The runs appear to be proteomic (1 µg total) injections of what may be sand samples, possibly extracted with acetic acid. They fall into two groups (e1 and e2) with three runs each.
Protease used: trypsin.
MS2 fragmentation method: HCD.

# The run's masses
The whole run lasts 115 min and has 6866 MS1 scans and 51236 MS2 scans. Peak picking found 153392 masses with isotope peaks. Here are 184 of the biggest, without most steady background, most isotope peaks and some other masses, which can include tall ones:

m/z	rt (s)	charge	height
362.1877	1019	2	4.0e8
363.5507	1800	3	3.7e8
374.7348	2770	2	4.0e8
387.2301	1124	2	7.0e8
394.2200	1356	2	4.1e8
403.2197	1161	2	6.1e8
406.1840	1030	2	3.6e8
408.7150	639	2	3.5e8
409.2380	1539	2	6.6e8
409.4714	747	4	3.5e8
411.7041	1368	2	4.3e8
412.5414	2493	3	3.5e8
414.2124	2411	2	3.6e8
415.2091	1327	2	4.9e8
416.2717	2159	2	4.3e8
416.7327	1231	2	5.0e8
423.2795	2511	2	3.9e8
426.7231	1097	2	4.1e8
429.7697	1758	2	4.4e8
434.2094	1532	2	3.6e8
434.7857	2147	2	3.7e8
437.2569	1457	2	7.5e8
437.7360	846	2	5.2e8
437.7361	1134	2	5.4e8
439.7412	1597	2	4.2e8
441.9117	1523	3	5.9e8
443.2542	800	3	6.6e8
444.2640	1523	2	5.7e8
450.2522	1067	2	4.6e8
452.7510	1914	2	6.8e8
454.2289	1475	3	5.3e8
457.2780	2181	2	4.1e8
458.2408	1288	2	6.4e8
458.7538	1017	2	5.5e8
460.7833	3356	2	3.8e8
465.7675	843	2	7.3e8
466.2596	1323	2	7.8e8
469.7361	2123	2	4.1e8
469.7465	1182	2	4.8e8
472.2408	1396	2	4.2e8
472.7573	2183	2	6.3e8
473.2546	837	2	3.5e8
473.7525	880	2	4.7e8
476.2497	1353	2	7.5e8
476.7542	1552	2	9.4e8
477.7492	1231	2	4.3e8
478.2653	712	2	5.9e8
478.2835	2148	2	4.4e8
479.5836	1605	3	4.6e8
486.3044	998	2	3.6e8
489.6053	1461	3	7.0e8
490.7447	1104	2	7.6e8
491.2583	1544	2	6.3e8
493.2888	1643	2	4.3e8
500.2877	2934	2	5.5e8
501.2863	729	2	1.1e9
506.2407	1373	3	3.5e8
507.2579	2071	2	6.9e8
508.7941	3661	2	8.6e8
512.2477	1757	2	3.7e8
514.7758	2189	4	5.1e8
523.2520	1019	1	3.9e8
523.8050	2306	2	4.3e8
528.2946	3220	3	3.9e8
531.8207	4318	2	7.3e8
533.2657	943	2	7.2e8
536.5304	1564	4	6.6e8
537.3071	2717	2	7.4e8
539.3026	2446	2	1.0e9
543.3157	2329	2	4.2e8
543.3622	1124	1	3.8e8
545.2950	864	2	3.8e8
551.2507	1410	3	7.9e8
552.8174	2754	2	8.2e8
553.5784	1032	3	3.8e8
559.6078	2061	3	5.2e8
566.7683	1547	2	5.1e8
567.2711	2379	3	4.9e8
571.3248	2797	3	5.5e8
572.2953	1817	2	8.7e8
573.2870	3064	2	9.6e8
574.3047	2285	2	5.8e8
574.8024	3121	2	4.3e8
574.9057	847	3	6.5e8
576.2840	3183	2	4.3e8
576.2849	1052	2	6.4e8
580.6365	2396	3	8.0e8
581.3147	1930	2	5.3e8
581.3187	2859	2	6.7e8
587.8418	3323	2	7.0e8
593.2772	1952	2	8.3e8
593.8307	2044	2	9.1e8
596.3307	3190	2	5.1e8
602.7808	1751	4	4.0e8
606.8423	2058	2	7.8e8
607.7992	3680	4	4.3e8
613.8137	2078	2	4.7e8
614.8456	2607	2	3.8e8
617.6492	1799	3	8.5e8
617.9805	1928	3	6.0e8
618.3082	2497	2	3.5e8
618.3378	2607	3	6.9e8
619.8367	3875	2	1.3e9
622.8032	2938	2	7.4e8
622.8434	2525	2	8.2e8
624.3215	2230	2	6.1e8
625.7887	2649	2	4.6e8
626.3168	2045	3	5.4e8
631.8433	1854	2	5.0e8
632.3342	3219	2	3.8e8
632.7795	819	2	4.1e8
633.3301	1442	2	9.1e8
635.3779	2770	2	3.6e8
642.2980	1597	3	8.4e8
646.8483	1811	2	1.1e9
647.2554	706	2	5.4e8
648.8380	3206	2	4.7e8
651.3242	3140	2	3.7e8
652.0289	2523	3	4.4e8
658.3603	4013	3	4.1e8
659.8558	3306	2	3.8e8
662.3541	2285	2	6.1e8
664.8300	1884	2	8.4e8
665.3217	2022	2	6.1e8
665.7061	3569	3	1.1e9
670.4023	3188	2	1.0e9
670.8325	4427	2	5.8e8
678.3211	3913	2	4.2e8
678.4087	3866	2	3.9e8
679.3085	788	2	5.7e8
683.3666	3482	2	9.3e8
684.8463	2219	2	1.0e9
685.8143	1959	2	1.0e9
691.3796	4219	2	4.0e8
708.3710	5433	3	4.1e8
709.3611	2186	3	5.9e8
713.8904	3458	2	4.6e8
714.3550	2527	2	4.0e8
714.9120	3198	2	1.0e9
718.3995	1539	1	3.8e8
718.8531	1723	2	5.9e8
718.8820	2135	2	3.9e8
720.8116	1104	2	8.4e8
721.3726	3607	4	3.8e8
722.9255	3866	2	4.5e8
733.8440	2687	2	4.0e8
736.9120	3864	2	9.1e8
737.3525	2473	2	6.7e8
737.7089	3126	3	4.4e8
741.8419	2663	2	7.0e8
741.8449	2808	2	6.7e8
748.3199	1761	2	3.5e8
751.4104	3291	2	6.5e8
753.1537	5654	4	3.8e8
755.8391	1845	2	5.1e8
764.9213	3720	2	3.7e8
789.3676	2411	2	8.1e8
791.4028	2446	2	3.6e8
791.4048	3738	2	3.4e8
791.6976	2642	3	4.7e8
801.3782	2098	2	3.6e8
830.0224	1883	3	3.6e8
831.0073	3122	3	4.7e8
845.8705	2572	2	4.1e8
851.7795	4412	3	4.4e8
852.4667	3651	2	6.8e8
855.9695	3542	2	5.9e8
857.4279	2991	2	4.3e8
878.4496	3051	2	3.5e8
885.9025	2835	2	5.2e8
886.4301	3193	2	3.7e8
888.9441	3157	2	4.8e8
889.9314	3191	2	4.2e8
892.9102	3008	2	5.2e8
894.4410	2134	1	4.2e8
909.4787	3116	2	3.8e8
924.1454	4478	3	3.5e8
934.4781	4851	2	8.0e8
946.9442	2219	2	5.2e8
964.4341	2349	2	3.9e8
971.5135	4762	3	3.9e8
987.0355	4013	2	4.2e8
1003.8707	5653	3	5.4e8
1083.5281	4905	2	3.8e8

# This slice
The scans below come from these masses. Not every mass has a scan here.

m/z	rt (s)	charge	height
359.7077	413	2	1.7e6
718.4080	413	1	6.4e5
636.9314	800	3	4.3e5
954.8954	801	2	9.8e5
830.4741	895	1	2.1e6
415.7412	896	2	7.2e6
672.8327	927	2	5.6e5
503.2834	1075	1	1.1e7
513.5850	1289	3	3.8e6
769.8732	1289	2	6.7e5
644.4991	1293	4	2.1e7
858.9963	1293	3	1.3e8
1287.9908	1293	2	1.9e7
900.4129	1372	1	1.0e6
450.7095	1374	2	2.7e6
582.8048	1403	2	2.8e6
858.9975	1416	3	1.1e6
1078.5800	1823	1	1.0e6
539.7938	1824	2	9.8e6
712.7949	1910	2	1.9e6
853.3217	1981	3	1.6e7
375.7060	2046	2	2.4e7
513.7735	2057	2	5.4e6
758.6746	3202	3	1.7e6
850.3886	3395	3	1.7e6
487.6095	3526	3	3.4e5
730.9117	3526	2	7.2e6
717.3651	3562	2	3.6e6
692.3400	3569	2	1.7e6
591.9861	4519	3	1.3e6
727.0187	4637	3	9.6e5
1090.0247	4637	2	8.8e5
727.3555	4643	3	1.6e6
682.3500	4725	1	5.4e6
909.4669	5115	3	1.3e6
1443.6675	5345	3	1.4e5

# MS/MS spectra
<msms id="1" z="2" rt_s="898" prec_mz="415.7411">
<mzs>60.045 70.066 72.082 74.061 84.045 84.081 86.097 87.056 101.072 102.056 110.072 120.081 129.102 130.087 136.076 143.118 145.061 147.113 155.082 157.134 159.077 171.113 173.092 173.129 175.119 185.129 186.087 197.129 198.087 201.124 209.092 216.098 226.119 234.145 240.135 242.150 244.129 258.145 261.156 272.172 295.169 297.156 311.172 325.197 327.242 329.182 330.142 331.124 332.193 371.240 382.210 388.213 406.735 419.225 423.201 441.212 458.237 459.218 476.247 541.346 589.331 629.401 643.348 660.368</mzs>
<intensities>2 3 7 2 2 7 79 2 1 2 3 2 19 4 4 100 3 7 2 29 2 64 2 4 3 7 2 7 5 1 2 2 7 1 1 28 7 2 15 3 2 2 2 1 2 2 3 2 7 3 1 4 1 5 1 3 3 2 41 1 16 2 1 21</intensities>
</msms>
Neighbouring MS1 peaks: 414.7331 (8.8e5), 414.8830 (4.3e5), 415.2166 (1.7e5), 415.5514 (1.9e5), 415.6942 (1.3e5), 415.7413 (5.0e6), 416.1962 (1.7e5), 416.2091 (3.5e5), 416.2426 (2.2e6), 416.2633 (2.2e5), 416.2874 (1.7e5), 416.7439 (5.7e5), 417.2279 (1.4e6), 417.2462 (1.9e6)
Matched peaks:
60.045 imm S
84.081 imm K-NH3
86.097 imm L/I
87.056 imm N
129.102 y1-H2O
130.087 y1-NH3
143.118 a2
145.061 GS internal
147.113 y1
157.134 LA-CO internal
159.077 SA internal
171.113 b2
185.129 LA internal
186.087 AN internal
198.087 GSA-H2O internal
216.098 GSA internal
240.135 IGS-H2O internal
242.150 b3
244.129 y2-NH3
258.145 IGS internal
261.156 y2
295.169 y6(2+)
329.182 AIGS internal
330.142 GSAN internal
332.193 y3
406.735 p-H2O(2+)
419.225 y4
458.237 y5-H2O
459.218 y5-NH3
476.247 y5
589.331 y6
660.368 y7
Rank 1: GLAIGSANK
ID confidence: near certain

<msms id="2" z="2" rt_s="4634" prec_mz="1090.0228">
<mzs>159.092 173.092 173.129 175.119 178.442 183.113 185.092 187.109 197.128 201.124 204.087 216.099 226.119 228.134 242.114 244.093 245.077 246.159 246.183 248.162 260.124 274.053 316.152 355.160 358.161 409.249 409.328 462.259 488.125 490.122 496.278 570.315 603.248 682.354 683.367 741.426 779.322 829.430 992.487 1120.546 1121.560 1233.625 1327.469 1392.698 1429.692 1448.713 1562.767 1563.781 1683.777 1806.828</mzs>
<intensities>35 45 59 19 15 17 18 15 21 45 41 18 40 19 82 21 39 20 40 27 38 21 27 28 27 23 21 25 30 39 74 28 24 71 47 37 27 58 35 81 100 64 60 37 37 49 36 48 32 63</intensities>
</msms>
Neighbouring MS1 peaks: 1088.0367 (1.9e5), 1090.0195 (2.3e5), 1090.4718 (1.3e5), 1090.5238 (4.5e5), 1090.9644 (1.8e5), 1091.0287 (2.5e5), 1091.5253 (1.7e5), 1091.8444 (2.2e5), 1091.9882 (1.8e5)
Matched peaks:
159.092 imm W
173.092 b2
173.129 SI-CO internal
183.113 SI-H2O internal
201.124 SI internal
216.099 GGT internal
242.114 b3-H2O
244.093 EN internal
245.077 DE internal
246.183 y2
260.124 b3
316.152 SID internal
358.161 IDE internal
409.249 y3
496.278 y4
682.354 y5
829.430 y6
992.487 y7
1120.546 y9
1233.625 y10
1448.713 y13
1562.767 y14
1563.781 y14 13C
1683.777 b16
1806.828 y16
Rank 1: TASIDENGGTLGAYFWSYVK
ID confidence: near certain

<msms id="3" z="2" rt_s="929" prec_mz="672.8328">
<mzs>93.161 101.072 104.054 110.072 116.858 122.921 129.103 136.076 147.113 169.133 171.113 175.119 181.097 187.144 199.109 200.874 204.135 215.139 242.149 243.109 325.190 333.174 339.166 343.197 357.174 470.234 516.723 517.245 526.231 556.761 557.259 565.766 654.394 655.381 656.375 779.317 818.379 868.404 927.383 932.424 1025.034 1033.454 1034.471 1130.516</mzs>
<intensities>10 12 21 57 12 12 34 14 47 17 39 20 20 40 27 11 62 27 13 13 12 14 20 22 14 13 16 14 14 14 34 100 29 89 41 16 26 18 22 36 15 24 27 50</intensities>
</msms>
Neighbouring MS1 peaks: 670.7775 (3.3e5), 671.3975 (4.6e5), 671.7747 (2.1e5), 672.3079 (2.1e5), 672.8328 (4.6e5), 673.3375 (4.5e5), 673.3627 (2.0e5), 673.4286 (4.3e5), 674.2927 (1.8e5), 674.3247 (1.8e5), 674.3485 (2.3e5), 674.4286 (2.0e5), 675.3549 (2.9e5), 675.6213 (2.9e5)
Matched peaks:
110.072 imm H
129.103 y1-H2O
147.113 y1
171.113 TP-CO internal
181.097 TP-H2O internal
187.144 a2
199.109 TP internal
204.135 y2
215.139 b2
333.174 y3
470.234 y4
517.245 y9(2+)
556.761 y10-H2O(2+)
557.259 y5
565.766 y10(2+)
818.379 y7
932.424 y8
1033.454 y9
1130.516 y10
Rank 1: LTPTNFNSHEGK
ID confidence: near certain

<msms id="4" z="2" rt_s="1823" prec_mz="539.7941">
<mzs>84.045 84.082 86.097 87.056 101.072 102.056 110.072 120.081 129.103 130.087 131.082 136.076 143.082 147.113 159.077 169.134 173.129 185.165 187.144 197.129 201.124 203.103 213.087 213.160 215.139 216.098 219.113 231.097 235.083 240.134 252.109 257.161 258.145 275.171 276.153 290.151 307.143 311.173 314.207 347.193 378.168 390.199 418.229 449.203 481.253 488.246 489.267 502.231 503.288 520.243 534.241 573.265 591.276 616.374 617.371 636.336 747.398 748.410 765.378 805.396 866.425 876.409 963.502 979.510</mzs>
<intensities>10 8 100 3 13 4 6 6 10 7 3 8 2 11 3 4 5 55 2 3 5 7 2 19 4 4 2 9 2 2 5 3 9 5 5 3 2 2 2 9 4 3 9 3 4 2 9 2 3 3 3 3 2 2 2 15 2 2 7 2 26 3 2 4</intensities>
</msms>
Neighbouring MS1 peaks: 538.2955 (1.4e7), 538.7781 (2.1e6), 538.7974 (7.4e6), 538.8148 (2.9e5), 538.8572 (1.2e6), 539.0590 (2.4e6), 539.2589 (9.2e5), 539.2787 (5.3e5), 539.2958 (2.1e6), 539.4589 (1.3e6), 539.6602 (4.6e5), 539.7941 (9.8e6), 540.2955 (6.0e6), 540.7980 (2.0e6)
Matched peaks:
84.045 imm E-H2O
84.082 imm K-NH3
86.097 imm L/I
102.056 imm E
120.081 imm F
129.103 y1-H2O
130.087 y1-NH3
143.082 AA internal
147.113 y1
185.165 a2
187.144 LT-CO internal
197.129 LT-H2O internal
203.103 TE-CO internal
213.087 TE-H2O internal
213.160 b2
215.139 LT internal
219.113 FA internal
231.097 TE internal
258.145 y2-H2O
276.153 y2
290.151 FAA internal
314.207 b3
347.193 y3
378.168 TEF internal
418.229 y4
449.203 TEFA internal
481.253 y9-H2O(2+)
489.267 y5
636.336 y6
765.378 y7
866.425 y8
979.510 y9
Rank 1: VLTEFAAAEK
ID confidence: near certain

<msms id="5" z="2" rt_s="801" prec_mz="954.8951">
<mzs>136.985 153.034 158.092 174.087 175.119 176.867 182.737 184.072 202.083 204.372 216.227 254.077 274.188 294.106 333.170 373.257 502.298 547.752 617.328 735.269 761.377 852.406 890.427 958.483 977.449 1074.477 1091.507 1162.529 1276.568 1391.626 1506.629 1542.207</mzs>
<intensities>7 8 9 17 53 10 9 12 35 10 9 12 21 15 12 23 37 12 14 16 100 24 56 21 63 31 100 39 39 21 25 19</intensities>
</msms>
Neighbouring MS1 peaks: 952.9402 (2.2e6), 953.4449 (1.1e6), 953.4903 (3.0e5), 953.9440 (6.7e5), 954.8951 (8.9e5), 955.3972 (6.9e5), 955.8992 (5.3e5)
Matched peaks:
158.092 y1-NH3
174.087 a2
175.119 y1
184.072 b2-H2O
202.083 b2
274.188 y2
373.257 y3
502.298 y4
617.328 y5
761.377 y7
890.427 y8
977.449 y9
1074.477 y10-NH3
1091.507 y10
1162.529 y11
1276.568 y12
1391.626 y13
Rank 1: NSDSNDNANSEGSDEVVR
ID confidence: near certain

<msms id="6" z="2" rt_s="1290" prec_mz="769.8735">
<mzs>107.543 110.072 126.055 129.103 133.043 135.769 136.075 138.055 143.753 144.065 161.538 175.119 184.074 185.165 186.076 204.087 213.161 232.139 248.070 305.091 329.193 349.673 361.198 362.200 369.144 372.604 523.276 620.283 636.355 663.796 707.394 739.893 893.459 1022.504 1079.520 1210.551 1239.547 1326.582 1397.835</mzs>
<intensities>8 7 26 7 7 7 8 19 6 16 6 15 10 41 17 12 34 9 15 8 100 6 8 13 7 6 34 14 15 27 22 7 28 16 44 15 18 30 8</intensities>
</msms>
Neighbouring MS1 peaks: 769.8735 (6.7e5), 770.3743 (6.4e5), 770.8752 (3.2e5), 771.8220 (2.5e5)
Matched peaks:
110.072 imm H
133.043 imm C(cam)
175.119 y1
185.165 a2
213.161 b2
232.139 y2
248.070 SC(+57.02) internal
305.091 SC(+57.02)G internal
329.193 y3
523.276 y5
620.283 y12(2+)
636.355 y6
663.796 y13(2+)
707.394 y7
893.459 y9
1022.504 y10
1079.520 y11
1210.551 b12
1239.547 y12
1326.582 y13
Rank 1: VLSC(+57.02)GEGEALGHPGR
ID confidence: near certain

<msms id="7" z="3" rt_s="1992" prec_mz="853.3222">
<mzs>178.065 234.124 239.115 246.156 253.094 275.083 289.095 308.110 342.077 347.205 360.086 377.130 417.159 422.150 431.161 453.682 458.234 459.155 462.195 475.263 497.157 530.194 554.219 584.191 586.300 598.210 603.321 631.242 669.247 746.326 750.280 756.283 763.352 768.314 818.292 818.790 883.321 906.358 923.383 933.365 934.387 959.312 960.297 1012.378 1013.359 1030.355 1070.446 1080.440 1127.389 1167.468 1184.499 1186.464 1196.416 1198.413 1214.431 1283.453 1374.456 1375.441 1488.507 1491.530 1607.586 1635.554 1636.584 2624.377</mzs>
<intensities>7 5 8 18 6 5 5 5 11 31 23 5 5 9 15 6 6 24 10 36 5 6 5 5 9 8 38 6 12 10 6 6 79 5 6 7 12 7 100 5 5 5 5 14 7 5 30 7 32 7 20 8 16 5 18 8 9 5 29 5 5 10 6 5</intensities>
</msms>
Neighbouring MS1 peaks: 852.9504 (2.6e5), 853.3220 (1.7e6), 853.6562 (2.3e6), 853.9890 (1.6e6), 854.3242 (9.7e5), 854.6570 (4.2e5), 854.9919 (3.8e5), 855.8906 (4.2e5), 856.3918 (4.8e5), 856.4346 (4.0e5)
Matched peaks:
239.115 TH internal
246.156 y2
253.094 HD internal
275.083 C(+57.02)N internal
289.095 C(+57.02)Q internal
342.077 b3-H2O
347.205 y3
360.086 b3
417.159 C(+57.02)QQ internal
422.150 C(+57.02)NF internal
431.161 a4
453.682 y7-NH3(2+)
458.234 y4-NH3
459.155 b4
462.195 y7(2+)
475.263 y4
530.194 b5
586.300 y5-NH3
603.321 y5
631.242 b6
746.326 y6-NH3
750.280 b7-H2O
763.352 y6
818.292 b14(2+)
818.790 b14(2+) 13C
883.321 b8
906.358 y7-NH3
923.383 y7
1012.378 b9
1070.446 y8
1127.389 b10
1167.468 y9-NH3
1184.499 y9
1196.416 b11-H2O
1214.431 b11
1374.456 b12
1488.507 b13
1607.586 a14
1635.554 b14
Rank 1: C(+39.99)SEVATHDEDSC(+57.02)NFC(+57.02)C(+57.02)QQTAR
ID confidence: likely

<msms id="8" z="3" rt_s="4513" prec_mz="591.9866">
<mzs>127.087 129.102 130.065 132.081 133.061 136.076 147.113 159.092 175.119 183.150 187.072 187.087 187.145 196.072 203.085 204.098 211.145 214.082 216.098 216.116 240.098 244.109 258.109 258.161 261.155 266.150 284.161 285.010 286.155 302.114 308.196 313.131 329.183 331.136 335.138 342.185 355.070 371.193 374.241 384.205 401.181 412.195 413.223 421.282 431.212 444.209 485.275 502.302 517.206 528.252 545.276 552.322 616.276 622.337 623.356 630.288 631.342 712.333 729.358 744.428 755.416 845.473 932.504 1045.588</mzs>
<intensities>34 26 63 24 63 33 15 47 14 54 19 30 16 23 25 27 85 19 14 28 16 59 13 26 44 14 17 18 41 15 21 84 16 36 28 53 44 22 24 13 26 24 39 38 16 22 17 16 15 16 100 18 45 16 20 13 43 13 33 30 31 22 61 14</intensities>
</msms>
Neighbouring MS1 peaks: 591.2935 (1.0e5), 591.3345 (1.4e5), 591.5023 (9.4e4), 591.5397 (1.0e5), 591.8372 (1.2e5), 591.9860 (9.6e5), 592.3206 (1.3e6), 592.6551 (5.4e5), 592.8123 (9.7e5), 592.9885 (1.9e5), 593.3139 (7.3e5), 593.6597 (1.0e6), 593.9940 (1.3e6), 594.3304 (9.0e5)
Matched peaks:
129.102 y1-H2O
147.113 y1
159.092 imm W
258.161 a2
261.155 y2
286.155 b2
329.183 SQI internal
371.193 LEQ internal
374.241 y3
401.181 b3
431.212 STLE internal
444.209 DSQI internal
485.275 y4-NH3
502.302 y4
517.206 WDSQ internal
616.276 b5
631.342 y5
712.333 b6-NH3
729.358 b6
744.428 y6
845.473 y7
932.504 y8
1045.588 y9
Rank 1: VWDSQILSTLEQINK
ID confidence: near certain

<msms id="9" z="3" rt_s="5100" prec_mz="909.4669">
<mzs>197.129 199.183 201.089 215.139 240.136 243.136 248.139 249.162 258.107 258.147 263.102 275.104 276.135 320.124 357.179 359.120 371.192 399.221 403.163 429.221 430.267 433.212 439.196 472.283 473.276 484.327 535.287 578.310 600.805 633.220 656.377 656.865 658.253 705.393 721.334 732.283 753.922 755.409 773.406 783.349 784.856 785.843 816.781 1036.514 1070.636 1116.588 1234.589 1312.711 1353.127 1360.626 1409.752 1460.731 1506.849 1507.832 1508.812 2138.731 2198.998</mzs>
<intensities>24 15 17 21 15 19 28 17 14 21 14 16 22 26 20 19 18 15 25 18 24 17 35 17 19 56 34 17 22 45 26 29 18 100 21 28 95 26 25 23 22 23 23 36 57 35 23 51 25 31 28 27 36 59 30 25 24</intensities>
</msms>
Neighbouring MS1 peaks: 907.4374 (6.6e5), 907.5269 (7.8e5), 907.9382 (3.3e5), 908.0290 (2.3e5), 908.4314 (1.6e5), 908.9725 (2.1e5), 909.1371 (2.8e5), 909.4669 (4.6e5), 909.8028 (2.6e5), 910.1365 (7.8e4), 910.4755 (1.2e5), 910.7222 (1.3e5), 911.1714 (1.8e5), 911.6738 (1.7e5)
Matched peaks:
248.139 a2
258.107 AGE internal
276.135 b2
371.192 AGEI internal
439.196 b3
656.865 y11(2+)
705.393 y12(2+)
753.922 y13(2+)
755.409 y6-H2O
773.406 y6
1116.588 y9
1312.711 y11
1409.752 y12
1506.849 y13
Rank 1: QFYFFDAGEIPPPVIMVQHVSFR isolated at M+2
ID confidence: very likely

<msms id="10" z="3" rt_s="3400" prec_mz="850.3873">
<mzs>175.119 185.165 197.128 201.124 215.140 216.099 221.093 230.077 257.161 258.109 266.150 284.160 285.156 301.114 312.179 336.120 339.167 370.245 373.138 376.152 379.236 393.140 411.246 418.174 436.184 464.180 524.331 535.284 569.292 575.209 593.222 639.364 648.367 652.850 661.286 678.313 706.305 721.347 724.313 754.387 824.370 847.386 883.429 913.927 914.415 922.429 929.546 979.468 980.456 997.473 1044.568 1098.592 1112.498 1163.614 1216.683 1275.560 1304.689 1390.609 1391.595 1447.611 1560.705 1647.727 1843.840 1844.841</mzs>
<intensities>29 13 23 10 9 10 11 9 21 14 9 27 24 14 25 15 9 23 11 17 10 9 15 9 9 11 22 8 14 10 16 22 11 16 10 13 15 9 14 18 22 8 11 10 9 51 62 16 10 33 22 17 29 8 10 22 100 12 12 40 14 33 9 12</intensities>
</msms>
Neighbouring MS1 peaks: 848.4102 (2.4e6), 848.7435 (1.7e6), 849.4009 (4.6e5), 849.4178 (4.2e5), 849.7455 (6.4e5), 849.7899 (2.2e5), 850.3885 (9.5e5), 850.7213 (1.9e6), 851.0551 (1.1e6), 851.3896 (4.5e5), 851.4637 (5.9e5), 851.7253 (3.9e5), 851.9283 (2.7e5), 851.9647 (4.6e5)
Matched peaks:
175.119 y1
197.128 PV internal
201.124 SL internal
221.093 b2
230.077 DN internal
258.109 GAE internal
266.150 PVS-H2O internal
284.160 PVS internal
301.114 GDGA internal
312.179 y2
336.120 b3
373.138 DGAE internal
393.140 b4
411.246 y3
436.184 a5
464.180 b5
524.331 y4
569.292 PVSLGD internal
575.209 b6-H2O
593.222 b6
639.364 y5
678.313 a7
706.305 b7
724.313 y12(2+)
754.387 y6
824.370 y14(2+)
883.429 y7
922.429 y16(2+)
979.468 y8-H2O
997.473 y8
1112.498 y9
1275.560 y10
1447.611 y12
1560.705 y13
1647.727 y14
1843.840 y16
1844.841 y16 13C
Rank 1: YGDGAEIPVSLGDYDNEDDLVHR
ID confidence: near certain

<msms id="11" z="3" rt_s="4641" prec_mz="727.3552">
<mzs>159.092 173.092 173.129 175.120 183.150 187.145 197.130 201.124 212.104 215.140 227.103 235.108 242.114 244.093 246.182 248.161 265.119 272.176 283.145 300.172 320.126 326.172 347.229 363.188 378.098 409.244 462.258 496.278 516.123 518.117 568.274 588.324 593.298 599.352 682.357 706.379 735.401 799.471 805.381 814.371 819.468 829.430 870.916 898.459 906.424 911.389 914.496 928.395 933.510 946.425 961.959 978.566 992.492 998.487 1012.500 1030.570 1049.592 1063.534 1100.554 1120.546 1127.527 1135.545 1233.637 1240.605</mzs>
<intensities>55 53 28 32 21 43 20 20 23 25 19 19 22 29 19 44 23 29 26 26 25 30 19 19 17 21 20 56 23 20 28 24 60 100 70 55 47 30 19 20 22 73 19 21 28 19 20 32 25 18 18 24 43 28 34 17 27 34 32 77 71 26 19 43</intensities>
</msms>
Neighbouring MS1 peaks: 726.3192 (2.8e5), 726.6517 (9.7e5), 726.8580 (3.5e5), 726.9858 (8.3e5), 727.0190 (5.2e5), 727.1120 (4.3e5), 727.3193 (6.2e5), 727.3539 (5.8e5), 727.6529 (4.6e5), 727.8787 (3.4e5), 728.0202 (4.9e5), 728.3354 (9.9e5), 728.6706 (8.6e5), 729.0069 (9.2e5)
Matched peaks:
159.092 imm W
173.092 b2
242.114 b3-H2O
246.182 y2
409.244 y3
496.278 y4
682.357 y5
829.430 y6
928.395 b10-H2O
946.425 b10
992.492 y7
1063.534 y8
1120.546 y9
1233.637 y10
Rank 1: TASIDENGGTLGAYFWSYVK isolated at M+1
ID confidence: near certain

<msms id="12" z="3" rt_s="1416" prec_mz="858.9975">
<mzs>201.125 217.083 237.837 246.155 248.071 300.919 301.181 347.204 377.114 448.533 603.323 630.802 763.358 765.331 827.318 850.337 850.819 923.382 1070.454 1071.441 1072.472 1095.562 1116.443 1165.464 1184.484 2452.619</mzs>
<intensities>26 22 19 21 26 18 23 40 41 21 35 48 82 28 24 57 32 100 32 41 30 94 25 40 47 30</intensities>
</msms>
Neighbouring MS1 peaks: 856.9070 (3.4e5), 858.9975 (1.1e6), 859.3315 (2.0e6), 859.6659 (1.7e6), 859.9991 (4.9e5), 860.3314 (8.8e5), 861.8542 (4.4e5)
Matched peaks:
217.083 SE internal
246.155 y2
248.071 b2
347.204 y3
377.114 b3
603.323 y5
763.358 y6
923.382 y7
1070.454 y8
1184.484 y9
Rank 1: C(+57.02)SEVATHDEDSC(+57.02)NFC(+57.02)C(+57.02)QQTAR
ID confidence: very likely

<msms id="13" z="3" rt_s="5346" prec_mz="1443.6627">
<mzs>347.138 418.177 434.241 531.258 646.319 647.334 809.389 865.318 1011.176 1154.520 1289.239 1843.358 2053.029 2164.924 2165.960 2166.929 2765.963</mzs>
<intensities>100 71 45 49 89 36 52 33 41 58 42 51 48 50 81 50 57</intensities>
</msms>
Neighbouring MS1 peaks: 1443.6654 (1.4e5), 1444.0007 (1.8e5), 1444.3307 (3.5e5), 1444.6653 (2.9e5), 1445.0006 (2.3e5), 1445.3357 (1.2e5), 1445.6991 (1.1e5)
Matched peaks:
347.138 b3
418.177 b4
434.241 y3
531.258 b5
646.319 y5
809.389 y6
2164.924 y17
Rank 1: SC(+57.02)VALNPVVNIATMHDITDIPEWC(+57.02)YFEGTGEYPDWTK
ID confidence: toss-up

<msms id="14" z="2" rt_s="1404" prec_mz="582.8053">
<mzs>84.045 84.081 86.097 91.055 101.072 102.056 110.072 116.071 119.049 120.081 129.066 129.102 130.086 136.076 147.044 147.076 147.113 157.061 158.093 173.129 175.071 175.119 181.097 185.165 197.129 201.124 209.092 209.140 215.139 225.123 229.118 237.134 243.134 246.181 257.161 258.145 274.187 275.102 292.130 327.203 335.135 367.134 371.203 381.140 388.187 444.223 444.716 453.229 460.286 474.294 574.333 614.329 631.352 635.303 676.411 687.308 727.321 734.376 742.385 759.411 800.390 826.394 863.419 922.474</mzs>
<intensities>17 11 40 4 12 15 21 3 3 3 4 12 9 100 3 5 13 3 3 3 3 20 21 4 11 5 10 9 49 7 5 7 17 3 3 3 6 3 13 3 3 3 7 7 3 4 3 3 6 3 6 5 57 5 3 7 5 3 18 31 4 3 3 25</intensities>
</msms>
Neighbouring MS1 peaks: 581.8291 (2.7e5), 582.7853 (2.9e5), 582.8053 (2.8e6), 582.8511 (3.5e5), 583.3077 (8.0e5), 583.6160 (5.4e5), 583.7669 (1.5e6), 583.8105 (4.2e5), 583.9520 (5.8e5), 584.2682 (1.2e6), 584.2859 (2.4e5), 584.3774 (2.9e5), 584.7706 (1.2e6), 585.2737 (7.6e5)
Matched peaks:
84.045 imm E-H2O
86.097 imm L/I
101.072 imm Q
102.056 a1
136.076 imm Y
158.093 y1-NH3
175.119 y1
215.139 a2
225.123 b2-H2O
243.134 b2
257.161 y2-NH3
274.187 y2
292.130 YQ internal
371.203 y7-H2O(2+)
388.187 b3-H2O
453.229 y8-NH3(2+)
460.286 y4
574.333 y5
614.329 y6-NH3
631.352 y6
687.308 b6-H2O
742.385 y7-NH3
759.411 y7
922.474 y8
Rank 1: ELYQGNSVVR
ID confidence: near certain

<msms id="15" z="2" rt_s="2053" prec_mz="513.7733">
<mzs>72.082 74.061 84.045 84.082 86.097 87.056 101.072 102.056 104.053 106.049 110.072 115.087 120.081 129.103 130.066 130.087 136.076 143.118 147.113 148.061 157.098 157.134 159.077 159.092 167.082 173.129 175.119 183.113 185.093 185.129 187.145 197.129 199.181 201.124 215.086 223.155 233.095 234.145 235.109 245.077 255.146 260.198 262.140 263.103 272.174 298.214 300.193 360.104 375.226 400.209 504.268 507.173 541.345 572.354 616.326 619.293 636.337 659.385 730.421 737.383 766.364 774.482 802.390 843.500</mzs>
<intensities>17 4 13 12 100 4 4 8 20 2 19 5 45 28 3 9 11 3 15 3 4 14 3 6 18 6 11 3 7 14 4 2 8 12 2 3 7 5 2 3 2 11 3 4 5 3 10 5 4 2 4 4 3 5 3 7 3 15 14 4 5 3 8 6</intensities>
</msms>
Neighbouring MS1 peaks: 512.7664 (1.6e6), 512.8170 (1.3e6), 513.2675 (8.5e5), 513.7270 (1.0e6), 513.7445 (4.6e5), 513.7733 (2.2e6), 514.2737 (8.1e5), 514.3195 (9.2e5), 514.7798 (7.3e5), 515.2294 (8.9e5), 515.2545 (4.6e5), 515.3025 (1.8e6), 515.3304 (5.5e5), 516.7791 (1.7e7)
Matched peaks: nothing assigned
Rank 1: no reliable match

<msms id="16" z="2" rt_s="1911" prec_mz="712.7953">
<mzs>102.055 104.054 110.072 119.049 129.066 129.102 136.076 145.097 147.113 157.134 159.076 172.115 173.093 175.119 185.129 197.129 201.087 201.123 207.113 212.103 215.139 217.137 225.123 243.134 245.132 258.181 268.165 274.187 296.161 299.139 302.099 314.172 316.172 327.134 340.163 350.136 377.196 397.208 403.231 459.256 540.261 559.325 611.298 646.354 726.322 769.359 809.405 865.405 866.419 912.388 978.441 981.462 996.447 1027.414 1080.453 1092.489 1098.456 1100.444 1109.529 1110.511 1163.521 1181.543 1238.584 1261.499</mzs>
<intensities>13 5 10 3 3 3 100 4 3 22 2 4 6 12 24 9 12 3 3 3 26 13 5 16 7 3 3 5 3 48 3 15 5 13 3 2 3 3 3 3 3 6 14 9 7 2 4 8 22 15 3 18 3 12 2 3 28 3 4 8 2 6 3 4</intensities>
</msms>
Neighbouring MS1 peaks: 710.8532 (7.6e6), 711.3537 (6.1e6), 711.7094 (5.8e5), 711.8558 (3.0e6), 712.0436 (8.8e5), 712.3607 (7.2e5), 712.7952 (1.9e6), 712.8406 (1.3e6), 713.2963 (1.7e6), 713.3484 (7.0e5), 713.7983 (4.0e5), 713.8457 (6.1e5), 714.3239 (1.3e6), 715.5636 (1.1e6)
Matched peaks:
102.055 imm E
104.054 imm M
136.076 imm Y
175.119 y1
299.139 a2
302.099 DGE internal
327.134 b2
350.136 YAD internal
377.196 y3
540.261 y4
611.298 y5
726.322 y6
912.388 y8
1027.414 y9
1080.453 y10-H2O
1098.456 y10
Rank 1: YYADGEDAYAMR
ID confidence: near certain

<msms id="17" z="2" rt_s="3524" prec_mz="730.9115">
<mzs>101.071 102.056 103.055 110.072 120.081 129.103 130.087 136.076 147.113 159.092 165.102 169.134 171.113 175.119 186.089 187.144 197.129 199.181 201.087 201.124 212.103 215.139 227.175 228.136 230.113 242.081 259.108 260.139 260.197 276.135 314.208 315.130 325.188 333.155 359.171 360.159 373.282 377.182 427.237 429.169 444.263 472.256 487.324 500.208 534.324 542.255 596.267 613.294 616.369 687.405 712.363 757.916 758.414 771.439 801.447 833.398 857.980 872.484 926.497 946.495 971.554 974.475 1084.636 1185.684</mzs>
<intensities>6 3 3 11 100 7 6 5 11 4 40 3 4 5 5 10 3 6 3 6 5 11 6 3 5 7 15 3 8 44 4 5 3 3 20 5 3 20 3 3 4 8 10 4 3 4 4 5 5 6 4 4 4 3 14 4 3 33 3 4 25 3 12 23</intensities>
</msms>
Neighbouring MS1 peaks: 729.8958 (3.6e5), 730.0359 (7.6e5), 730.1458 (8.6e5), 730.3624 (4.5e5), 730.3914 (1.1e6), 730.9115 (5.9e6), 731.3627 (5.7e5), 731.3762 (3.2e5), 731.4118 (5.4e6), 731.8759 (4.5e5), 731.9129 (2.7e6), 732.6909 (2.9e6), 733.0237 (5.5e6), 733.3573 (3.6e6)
Matched peaks:
101.071 imm Q
102.056 imm E
120.081 imm F
129.103 y1-H2O
130.087 y1-NH3
147.113 y1
171.113 VA internal
186.089 AN internal
187.144 TL-CO internal
197.129 TL-H2O internal
199.181 IL-CO internal
201.087 AE internal
212.103 QT-H2O internal
215.139 TL internal
227.175 IL internal
228.136 NI internal
230.113 QT internal
259.108 b2-NH3
260.197 y2
276.135 b2
314.208 TLV internal
315.130 NAE internal
359.171 b3-H2O
360.159 b3-NH3
373.282 y3
377.182 b3
472.256 b4-H2O
487.324 y4
616.369 y5
687.405 y6
801.447 y7
872.484 y8
971.554 y9
1084.636 y10
1185.684 y11
Rank 1: FQTLVANAENILK
ID confidence: near certain

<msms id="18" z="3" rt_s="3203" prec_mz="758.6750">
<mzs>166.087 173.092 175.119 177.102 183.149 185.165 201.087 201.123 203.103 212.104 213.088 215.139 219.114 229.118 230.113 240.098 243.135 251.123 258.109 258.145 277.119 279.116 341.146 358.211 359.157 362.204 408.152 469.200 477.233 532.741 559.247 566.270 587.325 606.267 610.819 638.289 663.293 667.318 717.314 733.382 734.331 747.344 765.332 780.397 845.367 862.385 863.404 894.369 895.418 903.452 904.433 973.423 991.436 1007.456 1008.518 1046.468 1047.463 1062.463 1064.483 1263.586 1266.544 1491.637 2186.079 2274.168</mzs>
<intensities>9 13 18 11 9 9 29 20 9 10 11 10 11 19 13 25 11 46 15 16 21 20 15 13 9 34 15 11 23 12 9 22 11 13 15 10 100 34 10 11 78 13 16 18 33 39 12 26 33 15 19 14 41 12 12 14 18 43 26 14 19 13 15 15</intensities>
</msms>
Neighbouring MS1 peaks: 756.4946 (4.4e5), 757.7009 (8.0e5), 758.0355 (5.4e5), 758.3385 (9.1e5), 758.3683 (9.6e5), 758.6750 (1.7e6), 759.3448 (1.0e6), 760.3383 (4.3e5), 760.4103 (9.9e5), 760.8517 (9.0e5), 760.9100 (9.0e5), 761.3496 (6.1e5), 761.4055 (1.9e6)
Matched peaks: nothing assigned
Rank 1: none found

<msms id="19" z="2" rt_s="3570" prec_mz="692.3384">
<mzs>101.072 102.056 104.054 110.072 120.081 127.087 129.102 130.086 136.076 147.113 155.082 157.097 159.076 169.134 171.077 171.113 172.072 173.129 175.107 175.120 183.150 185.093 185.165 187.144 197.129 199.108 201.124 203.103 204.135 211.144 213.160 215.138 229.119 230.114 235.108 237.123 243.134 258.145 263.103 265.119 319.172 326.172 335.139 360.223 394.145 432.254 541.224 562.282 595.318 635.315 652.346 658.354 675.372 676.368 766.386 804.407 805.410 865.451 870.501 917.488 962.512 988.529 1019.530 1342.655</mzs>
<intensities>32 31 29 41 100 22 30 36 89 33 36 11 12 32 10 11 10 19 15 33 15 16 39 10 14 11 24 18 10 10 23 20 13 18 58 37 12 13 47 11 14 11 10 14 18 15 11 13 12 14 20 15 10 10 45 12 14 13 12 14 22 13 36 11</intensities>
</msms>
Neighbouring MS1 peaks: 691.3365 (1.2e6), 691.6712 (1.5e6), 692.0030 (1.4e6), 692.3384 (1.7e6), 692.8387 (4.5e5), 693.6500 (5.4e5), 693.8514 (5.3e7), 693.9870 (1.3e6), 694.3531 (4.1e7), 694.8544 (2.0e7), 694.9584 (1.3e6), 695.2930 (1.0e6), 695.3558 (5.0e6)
Matched peaks:
102.056 imm E
104.054 imm M
120.081 imm F
129.102 y1-H2O
130.086 y1-NH3
147.113 y1
235.108 a2
263.103 b2
360.223 y4
394.145 b3
562.282 y6
675.372 y7
804.407 y8
805.410 y8 13C
917.488 y9
988.529 y10
Rank 1: DFMALELSDGGVK isolated at M+2
ID confidence: near certain

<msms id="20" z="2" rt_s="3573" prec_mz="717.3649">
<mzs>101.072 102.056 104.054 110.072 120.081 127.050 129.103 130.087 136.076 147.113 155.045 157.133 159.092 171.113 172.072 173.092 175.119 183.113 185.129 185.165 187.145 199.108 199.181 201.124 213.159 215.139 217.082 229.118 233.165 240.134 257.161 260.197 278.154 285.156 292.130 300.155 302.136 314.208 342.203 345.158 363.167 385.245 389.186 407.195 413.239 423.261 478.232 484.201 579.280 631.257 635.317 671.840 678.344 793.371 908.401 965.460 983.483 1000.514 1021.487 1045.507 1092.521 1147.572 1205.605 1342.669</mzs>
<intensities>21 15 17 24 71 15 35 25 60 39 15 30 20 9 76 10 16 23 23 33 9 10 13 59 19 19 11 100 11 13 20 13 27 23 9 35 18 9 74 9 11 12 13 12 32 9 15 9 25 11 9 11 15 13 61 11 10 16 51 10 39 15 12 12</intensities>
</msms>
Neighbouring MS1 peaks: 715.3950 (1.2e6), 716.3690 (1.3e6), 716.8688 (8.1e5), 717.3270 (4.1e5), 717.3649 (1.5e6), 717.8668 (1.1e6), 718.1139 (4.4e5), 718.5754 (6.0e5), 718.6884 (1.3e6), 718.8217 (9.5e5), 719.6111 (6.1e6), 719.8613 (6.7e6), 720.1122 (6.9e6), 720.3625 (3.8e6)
Matched peaks:
102.056 imm E
104.054 imm M
129.103 y1-H2O
130.087 y1-NH3
147.113 y1
157.133 LA-CO internal
173.092 TA internal
185.129 LA internal
201.124 a2
229.118 b2
278.154 y2
300.155 DLA internal
302.136 TAE internal
314.208 a3
342.203 b3
385.245 a4
389.186 y3-H2O
407.195 y3
413.239 b4
478.232 y4
579.280 y5
678.344 y6
793.371 y7
908.401 y8
1021.487 y9
1092.521 y10
1205.605 y11
Rank 1: LDLAIDDVTAEMK
ID confidence: near certain

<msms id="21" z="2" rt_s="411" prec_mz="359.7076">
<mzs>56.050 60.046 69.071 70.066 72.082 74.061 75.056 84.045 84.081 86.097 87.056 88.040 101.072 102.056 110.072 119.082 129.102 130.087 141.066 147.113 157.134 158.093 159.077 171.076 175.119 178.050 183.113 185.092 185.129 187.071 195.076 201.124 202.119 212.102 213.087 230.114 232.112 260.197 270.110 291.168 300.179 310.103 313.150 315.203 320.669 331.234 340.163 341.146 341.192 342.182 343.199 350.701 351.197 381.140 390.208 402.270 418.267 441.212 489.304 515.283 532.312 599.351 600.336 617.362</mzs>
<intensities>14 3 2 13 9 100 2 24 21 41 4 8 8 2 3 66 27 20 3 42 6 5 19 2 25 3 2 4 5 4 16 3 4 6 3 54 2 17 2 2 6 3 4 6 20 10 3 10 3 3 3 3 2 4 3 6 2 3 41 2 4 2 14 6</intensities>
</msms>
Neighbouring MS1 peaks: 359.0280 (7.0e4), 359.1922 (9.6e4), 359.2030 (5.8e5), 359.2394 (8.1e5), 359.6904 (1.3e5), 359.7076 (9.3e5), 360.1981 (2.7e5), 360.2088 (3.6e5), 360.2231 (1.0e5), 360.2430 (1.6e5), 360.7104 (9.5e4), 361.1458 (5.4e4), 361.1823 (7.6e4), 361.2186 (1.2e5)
Matched peaks:
60.046 imm S
74.061 a1
84.045 imm Q-NH3
84.081 imm K-NH3
86.097 imm L/I
101.072 imm Q
129.102 y1-H2O
130.087 y1-NH3
141.066 SA-H2O internal
147.113 y1
157.134 AI-CO internal
159.077 SA internal
185.129 AI internal
202.119 a2
212.102 b2-H2O
213.087 b2-NH3
230.114 b2
260.197 y2
300.179 y6-H2O(2+)
331.234 y3
343.199 SAAI internal
350.701 p-H2O(2+)
351.197 p-NH3(2+)
402.270 y4
441.212 b5-H2O
489.304 y5
599.351 y6-H2O
600.336 y6-NH3
617.362 y6
Rank 1: TQSAAIK
ID confidence: near certain

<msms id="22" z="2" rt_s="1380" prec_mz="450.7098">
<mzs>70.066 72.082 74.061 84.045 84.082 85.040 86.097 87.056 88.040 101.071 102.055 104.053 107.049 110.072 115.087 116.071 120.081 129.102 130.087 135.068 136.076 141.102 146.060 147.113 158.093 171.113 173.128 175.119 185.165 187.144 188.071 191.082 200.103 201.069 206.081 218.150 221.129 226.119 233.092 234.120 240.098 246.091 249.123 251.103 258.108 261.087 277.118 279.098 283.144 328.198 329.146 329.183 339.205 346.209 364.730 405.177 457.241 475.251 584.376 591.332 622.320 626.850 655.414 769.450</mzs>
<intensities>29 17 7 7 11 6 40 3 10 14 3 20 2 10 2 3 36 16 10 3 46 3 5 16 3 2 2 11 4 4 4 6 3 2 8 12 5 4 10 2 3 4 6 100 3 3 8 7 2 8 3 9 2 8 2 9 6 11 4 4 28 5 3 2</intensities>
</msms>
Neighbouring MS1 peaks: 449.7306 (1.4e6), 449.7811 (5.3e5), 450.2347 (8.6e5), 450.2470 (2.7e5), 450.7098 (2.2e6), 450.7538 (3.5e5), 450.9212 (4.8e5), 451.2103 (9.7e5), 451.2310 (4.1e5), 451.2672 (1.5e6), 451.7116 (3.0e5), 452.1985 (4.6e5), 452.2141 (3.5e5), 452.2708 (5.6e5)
Matched peaks:
84.045 imm E-H2O
84.082 imm K-NH3
88.040 a1
101.071 imm Q
102.055 imm E
120.081 imm F
129.102 y1-H2O
130.087 y1-NH3
136.076 imm Y
147.113 y1
200.103 QA internal
218.150 y2
240.098 EQ-H2O internal
249.123 FE-CO internal
251.103 a2
258.108 EQ internal
261.087 b2-H2O
277.118 FE internal
279.098 b2
328.198 y3-H2O
329.146 EQA internal
329.183 y3-NH3
346.209 y3
405.177 FEQ internal
457.241 y4-H2O
475.251 y4
622.320 y5
Rank 1: DYFEQAK
ID confidence: near certain

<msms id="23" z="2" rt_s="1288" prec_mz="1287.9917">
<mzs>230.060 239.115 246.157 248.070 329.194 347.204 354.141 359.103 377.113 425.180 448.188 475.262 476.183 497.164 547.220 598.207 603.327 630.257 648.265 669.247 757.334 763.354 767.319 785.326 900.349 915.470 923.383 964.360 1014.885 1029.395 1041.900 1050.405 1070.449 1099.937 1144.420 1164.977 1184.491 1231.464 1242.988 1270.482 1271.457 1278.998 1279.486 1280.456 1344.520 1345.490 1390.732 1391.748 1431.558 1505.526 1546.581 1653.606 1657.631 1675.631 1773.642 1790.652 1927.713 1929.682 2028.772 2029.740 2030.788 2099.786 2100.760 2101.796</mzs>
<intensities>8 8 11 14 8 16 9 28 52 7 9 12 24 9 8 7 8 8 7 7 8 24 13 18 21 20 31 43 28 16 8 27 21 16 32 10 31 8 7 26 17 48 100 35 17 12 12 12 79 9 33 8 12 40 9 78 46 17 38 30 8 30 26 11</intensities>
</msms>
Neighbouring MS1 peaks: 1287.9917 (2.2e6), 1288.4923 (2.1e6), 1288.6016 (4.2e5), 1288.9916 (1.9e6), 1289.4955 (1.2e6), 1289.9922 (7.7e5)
The same neutral mass as scan 12, at another charge, but 2 min earlier. The peaks in common include scan 12's b3, y2, y3, y5, y6, y7, y8 and y9.
Matched peaks:
230.060 b2-H2O
239.115 TH internal
246.157 y2
248.070 b2
329.194 y3-H2O
347.204 y3
354.141 THD internal
359.103 b3-H2O
377.113 b3
425.180 ATHD internal
448.188 a4
475.262 y4
476.183 b4
497.164 HDED internal
547.220 b5
603.327 y5
630.257 b6-H2O
648.265 b6
757.334 a7
763.354 y6
767.319 b7-H2O
785.326 b7
900.349 b8
923.383 y7
964.360 y15(2+)
1014.885 y16(2+)
1029.395 b9
1041.900 y17-NH3(2+)
1050.405 y17(2+)
1070.449 y8
1099.937 y18(2+)
1144.420 b10
1184.491 y9
1231.464 b11
1278.998 p-H2O(2+)
1279.486 p-NH3(2+)
1344.520 y10
1431.558 y11
1505.526 b13
1546.581 y12
1657.631 y13-H2O
1675.631 y13
1773.642 y14-NH3
1790.652 y14
1927.713 y15
2028.772 y16
2099.786 y17
Rank 1: C(+57.02)SEVATHDEDSC(+57.02)NFC(+57.02)C(+57.02)QQTAR
ID confidence: near certain

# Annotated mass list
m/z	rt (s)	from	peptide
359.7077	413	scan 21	TQSAAIK
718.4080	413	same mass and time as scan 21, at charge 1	TQSAAIK
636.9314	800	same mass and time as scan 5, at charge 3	NSDSNDNANSEGSDEVVR
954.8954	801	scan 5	NSDSNDNANSEGSDEVVR
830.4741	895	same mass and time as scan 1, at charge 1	GLAIGSANK
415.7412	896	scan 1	GLAIGSANK
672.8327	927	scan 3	LTPTNFNSHEGK
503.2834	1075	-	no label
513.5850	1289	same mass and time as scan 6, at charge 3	VLSC(+57.02)GEGEALGHPGR
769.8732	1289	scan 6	VLSC(+57.02)GEGEALGHPGR
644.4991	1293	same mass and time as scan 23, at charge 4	C(+57.02)SEVATHDEDSC(+57.02)NFC(+57.02)C(+57.02)QQTAR
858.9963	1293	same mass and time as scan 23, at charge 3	C(+57.02)SEVATHDEDSC(+57.02)NFC(+57.02)C(+57.02)QQTAR
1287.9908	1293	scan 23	C(+57.02)SEVATHDEDSC(+57.02)NFC(+57.02)C(+57.02)QQTAR
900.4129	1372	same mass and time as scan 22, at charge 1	DYFEQAK
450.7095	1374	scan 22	DYFEQAK
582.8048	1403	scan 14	ELYQGNSVVR
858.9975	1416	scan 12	C(+57.02)SEVATHDEDSC(+57.02)NFC(+57.02)C(+57.02)QQTAR
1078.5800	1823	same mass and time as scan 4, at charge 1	VLTEFAAAEK
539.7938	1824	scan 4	VLTEFAAAEK
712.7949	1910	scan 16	YYADGEDAYAMR
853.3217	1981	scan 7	C(+39.99)SEVATHDEDSC(+57.02)NFC(+57.02)C(+57.02)QQTAR (uncertain)
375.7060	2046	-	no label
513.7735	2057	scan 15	no label
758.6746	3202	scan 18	no label
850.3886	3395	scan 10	YGDGAEIPVSLGDYDNEDDLVHR
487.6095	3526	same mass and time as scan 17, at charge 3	FQTLVANAENILK
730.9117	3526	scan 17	FQTLVANAENILK
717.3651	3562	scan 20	LDLAIDDVTAEMK
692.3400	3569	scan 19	DFMALELSDGGVK isolated at M+2
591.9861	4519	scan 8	VWDSQILSTLEQINK
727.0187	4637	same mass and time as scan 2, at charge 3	TASIDENGGTLGAYFWSYVK
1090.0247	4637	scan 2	TASIDENGGTLGAYFWSYVK
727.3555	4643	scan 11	TASIDENGGTLGAYFWSYVK isolated at M+1
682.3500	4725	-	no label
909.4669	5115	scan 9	QFYFFDAGEIPPPVIMVQHVSFR isolated at M+2
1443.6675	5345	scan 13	SC(+57.02)VALNPVVNIATMHDITDIPEWC(+57.02)YFEGTGEYPDWTK (uncertain)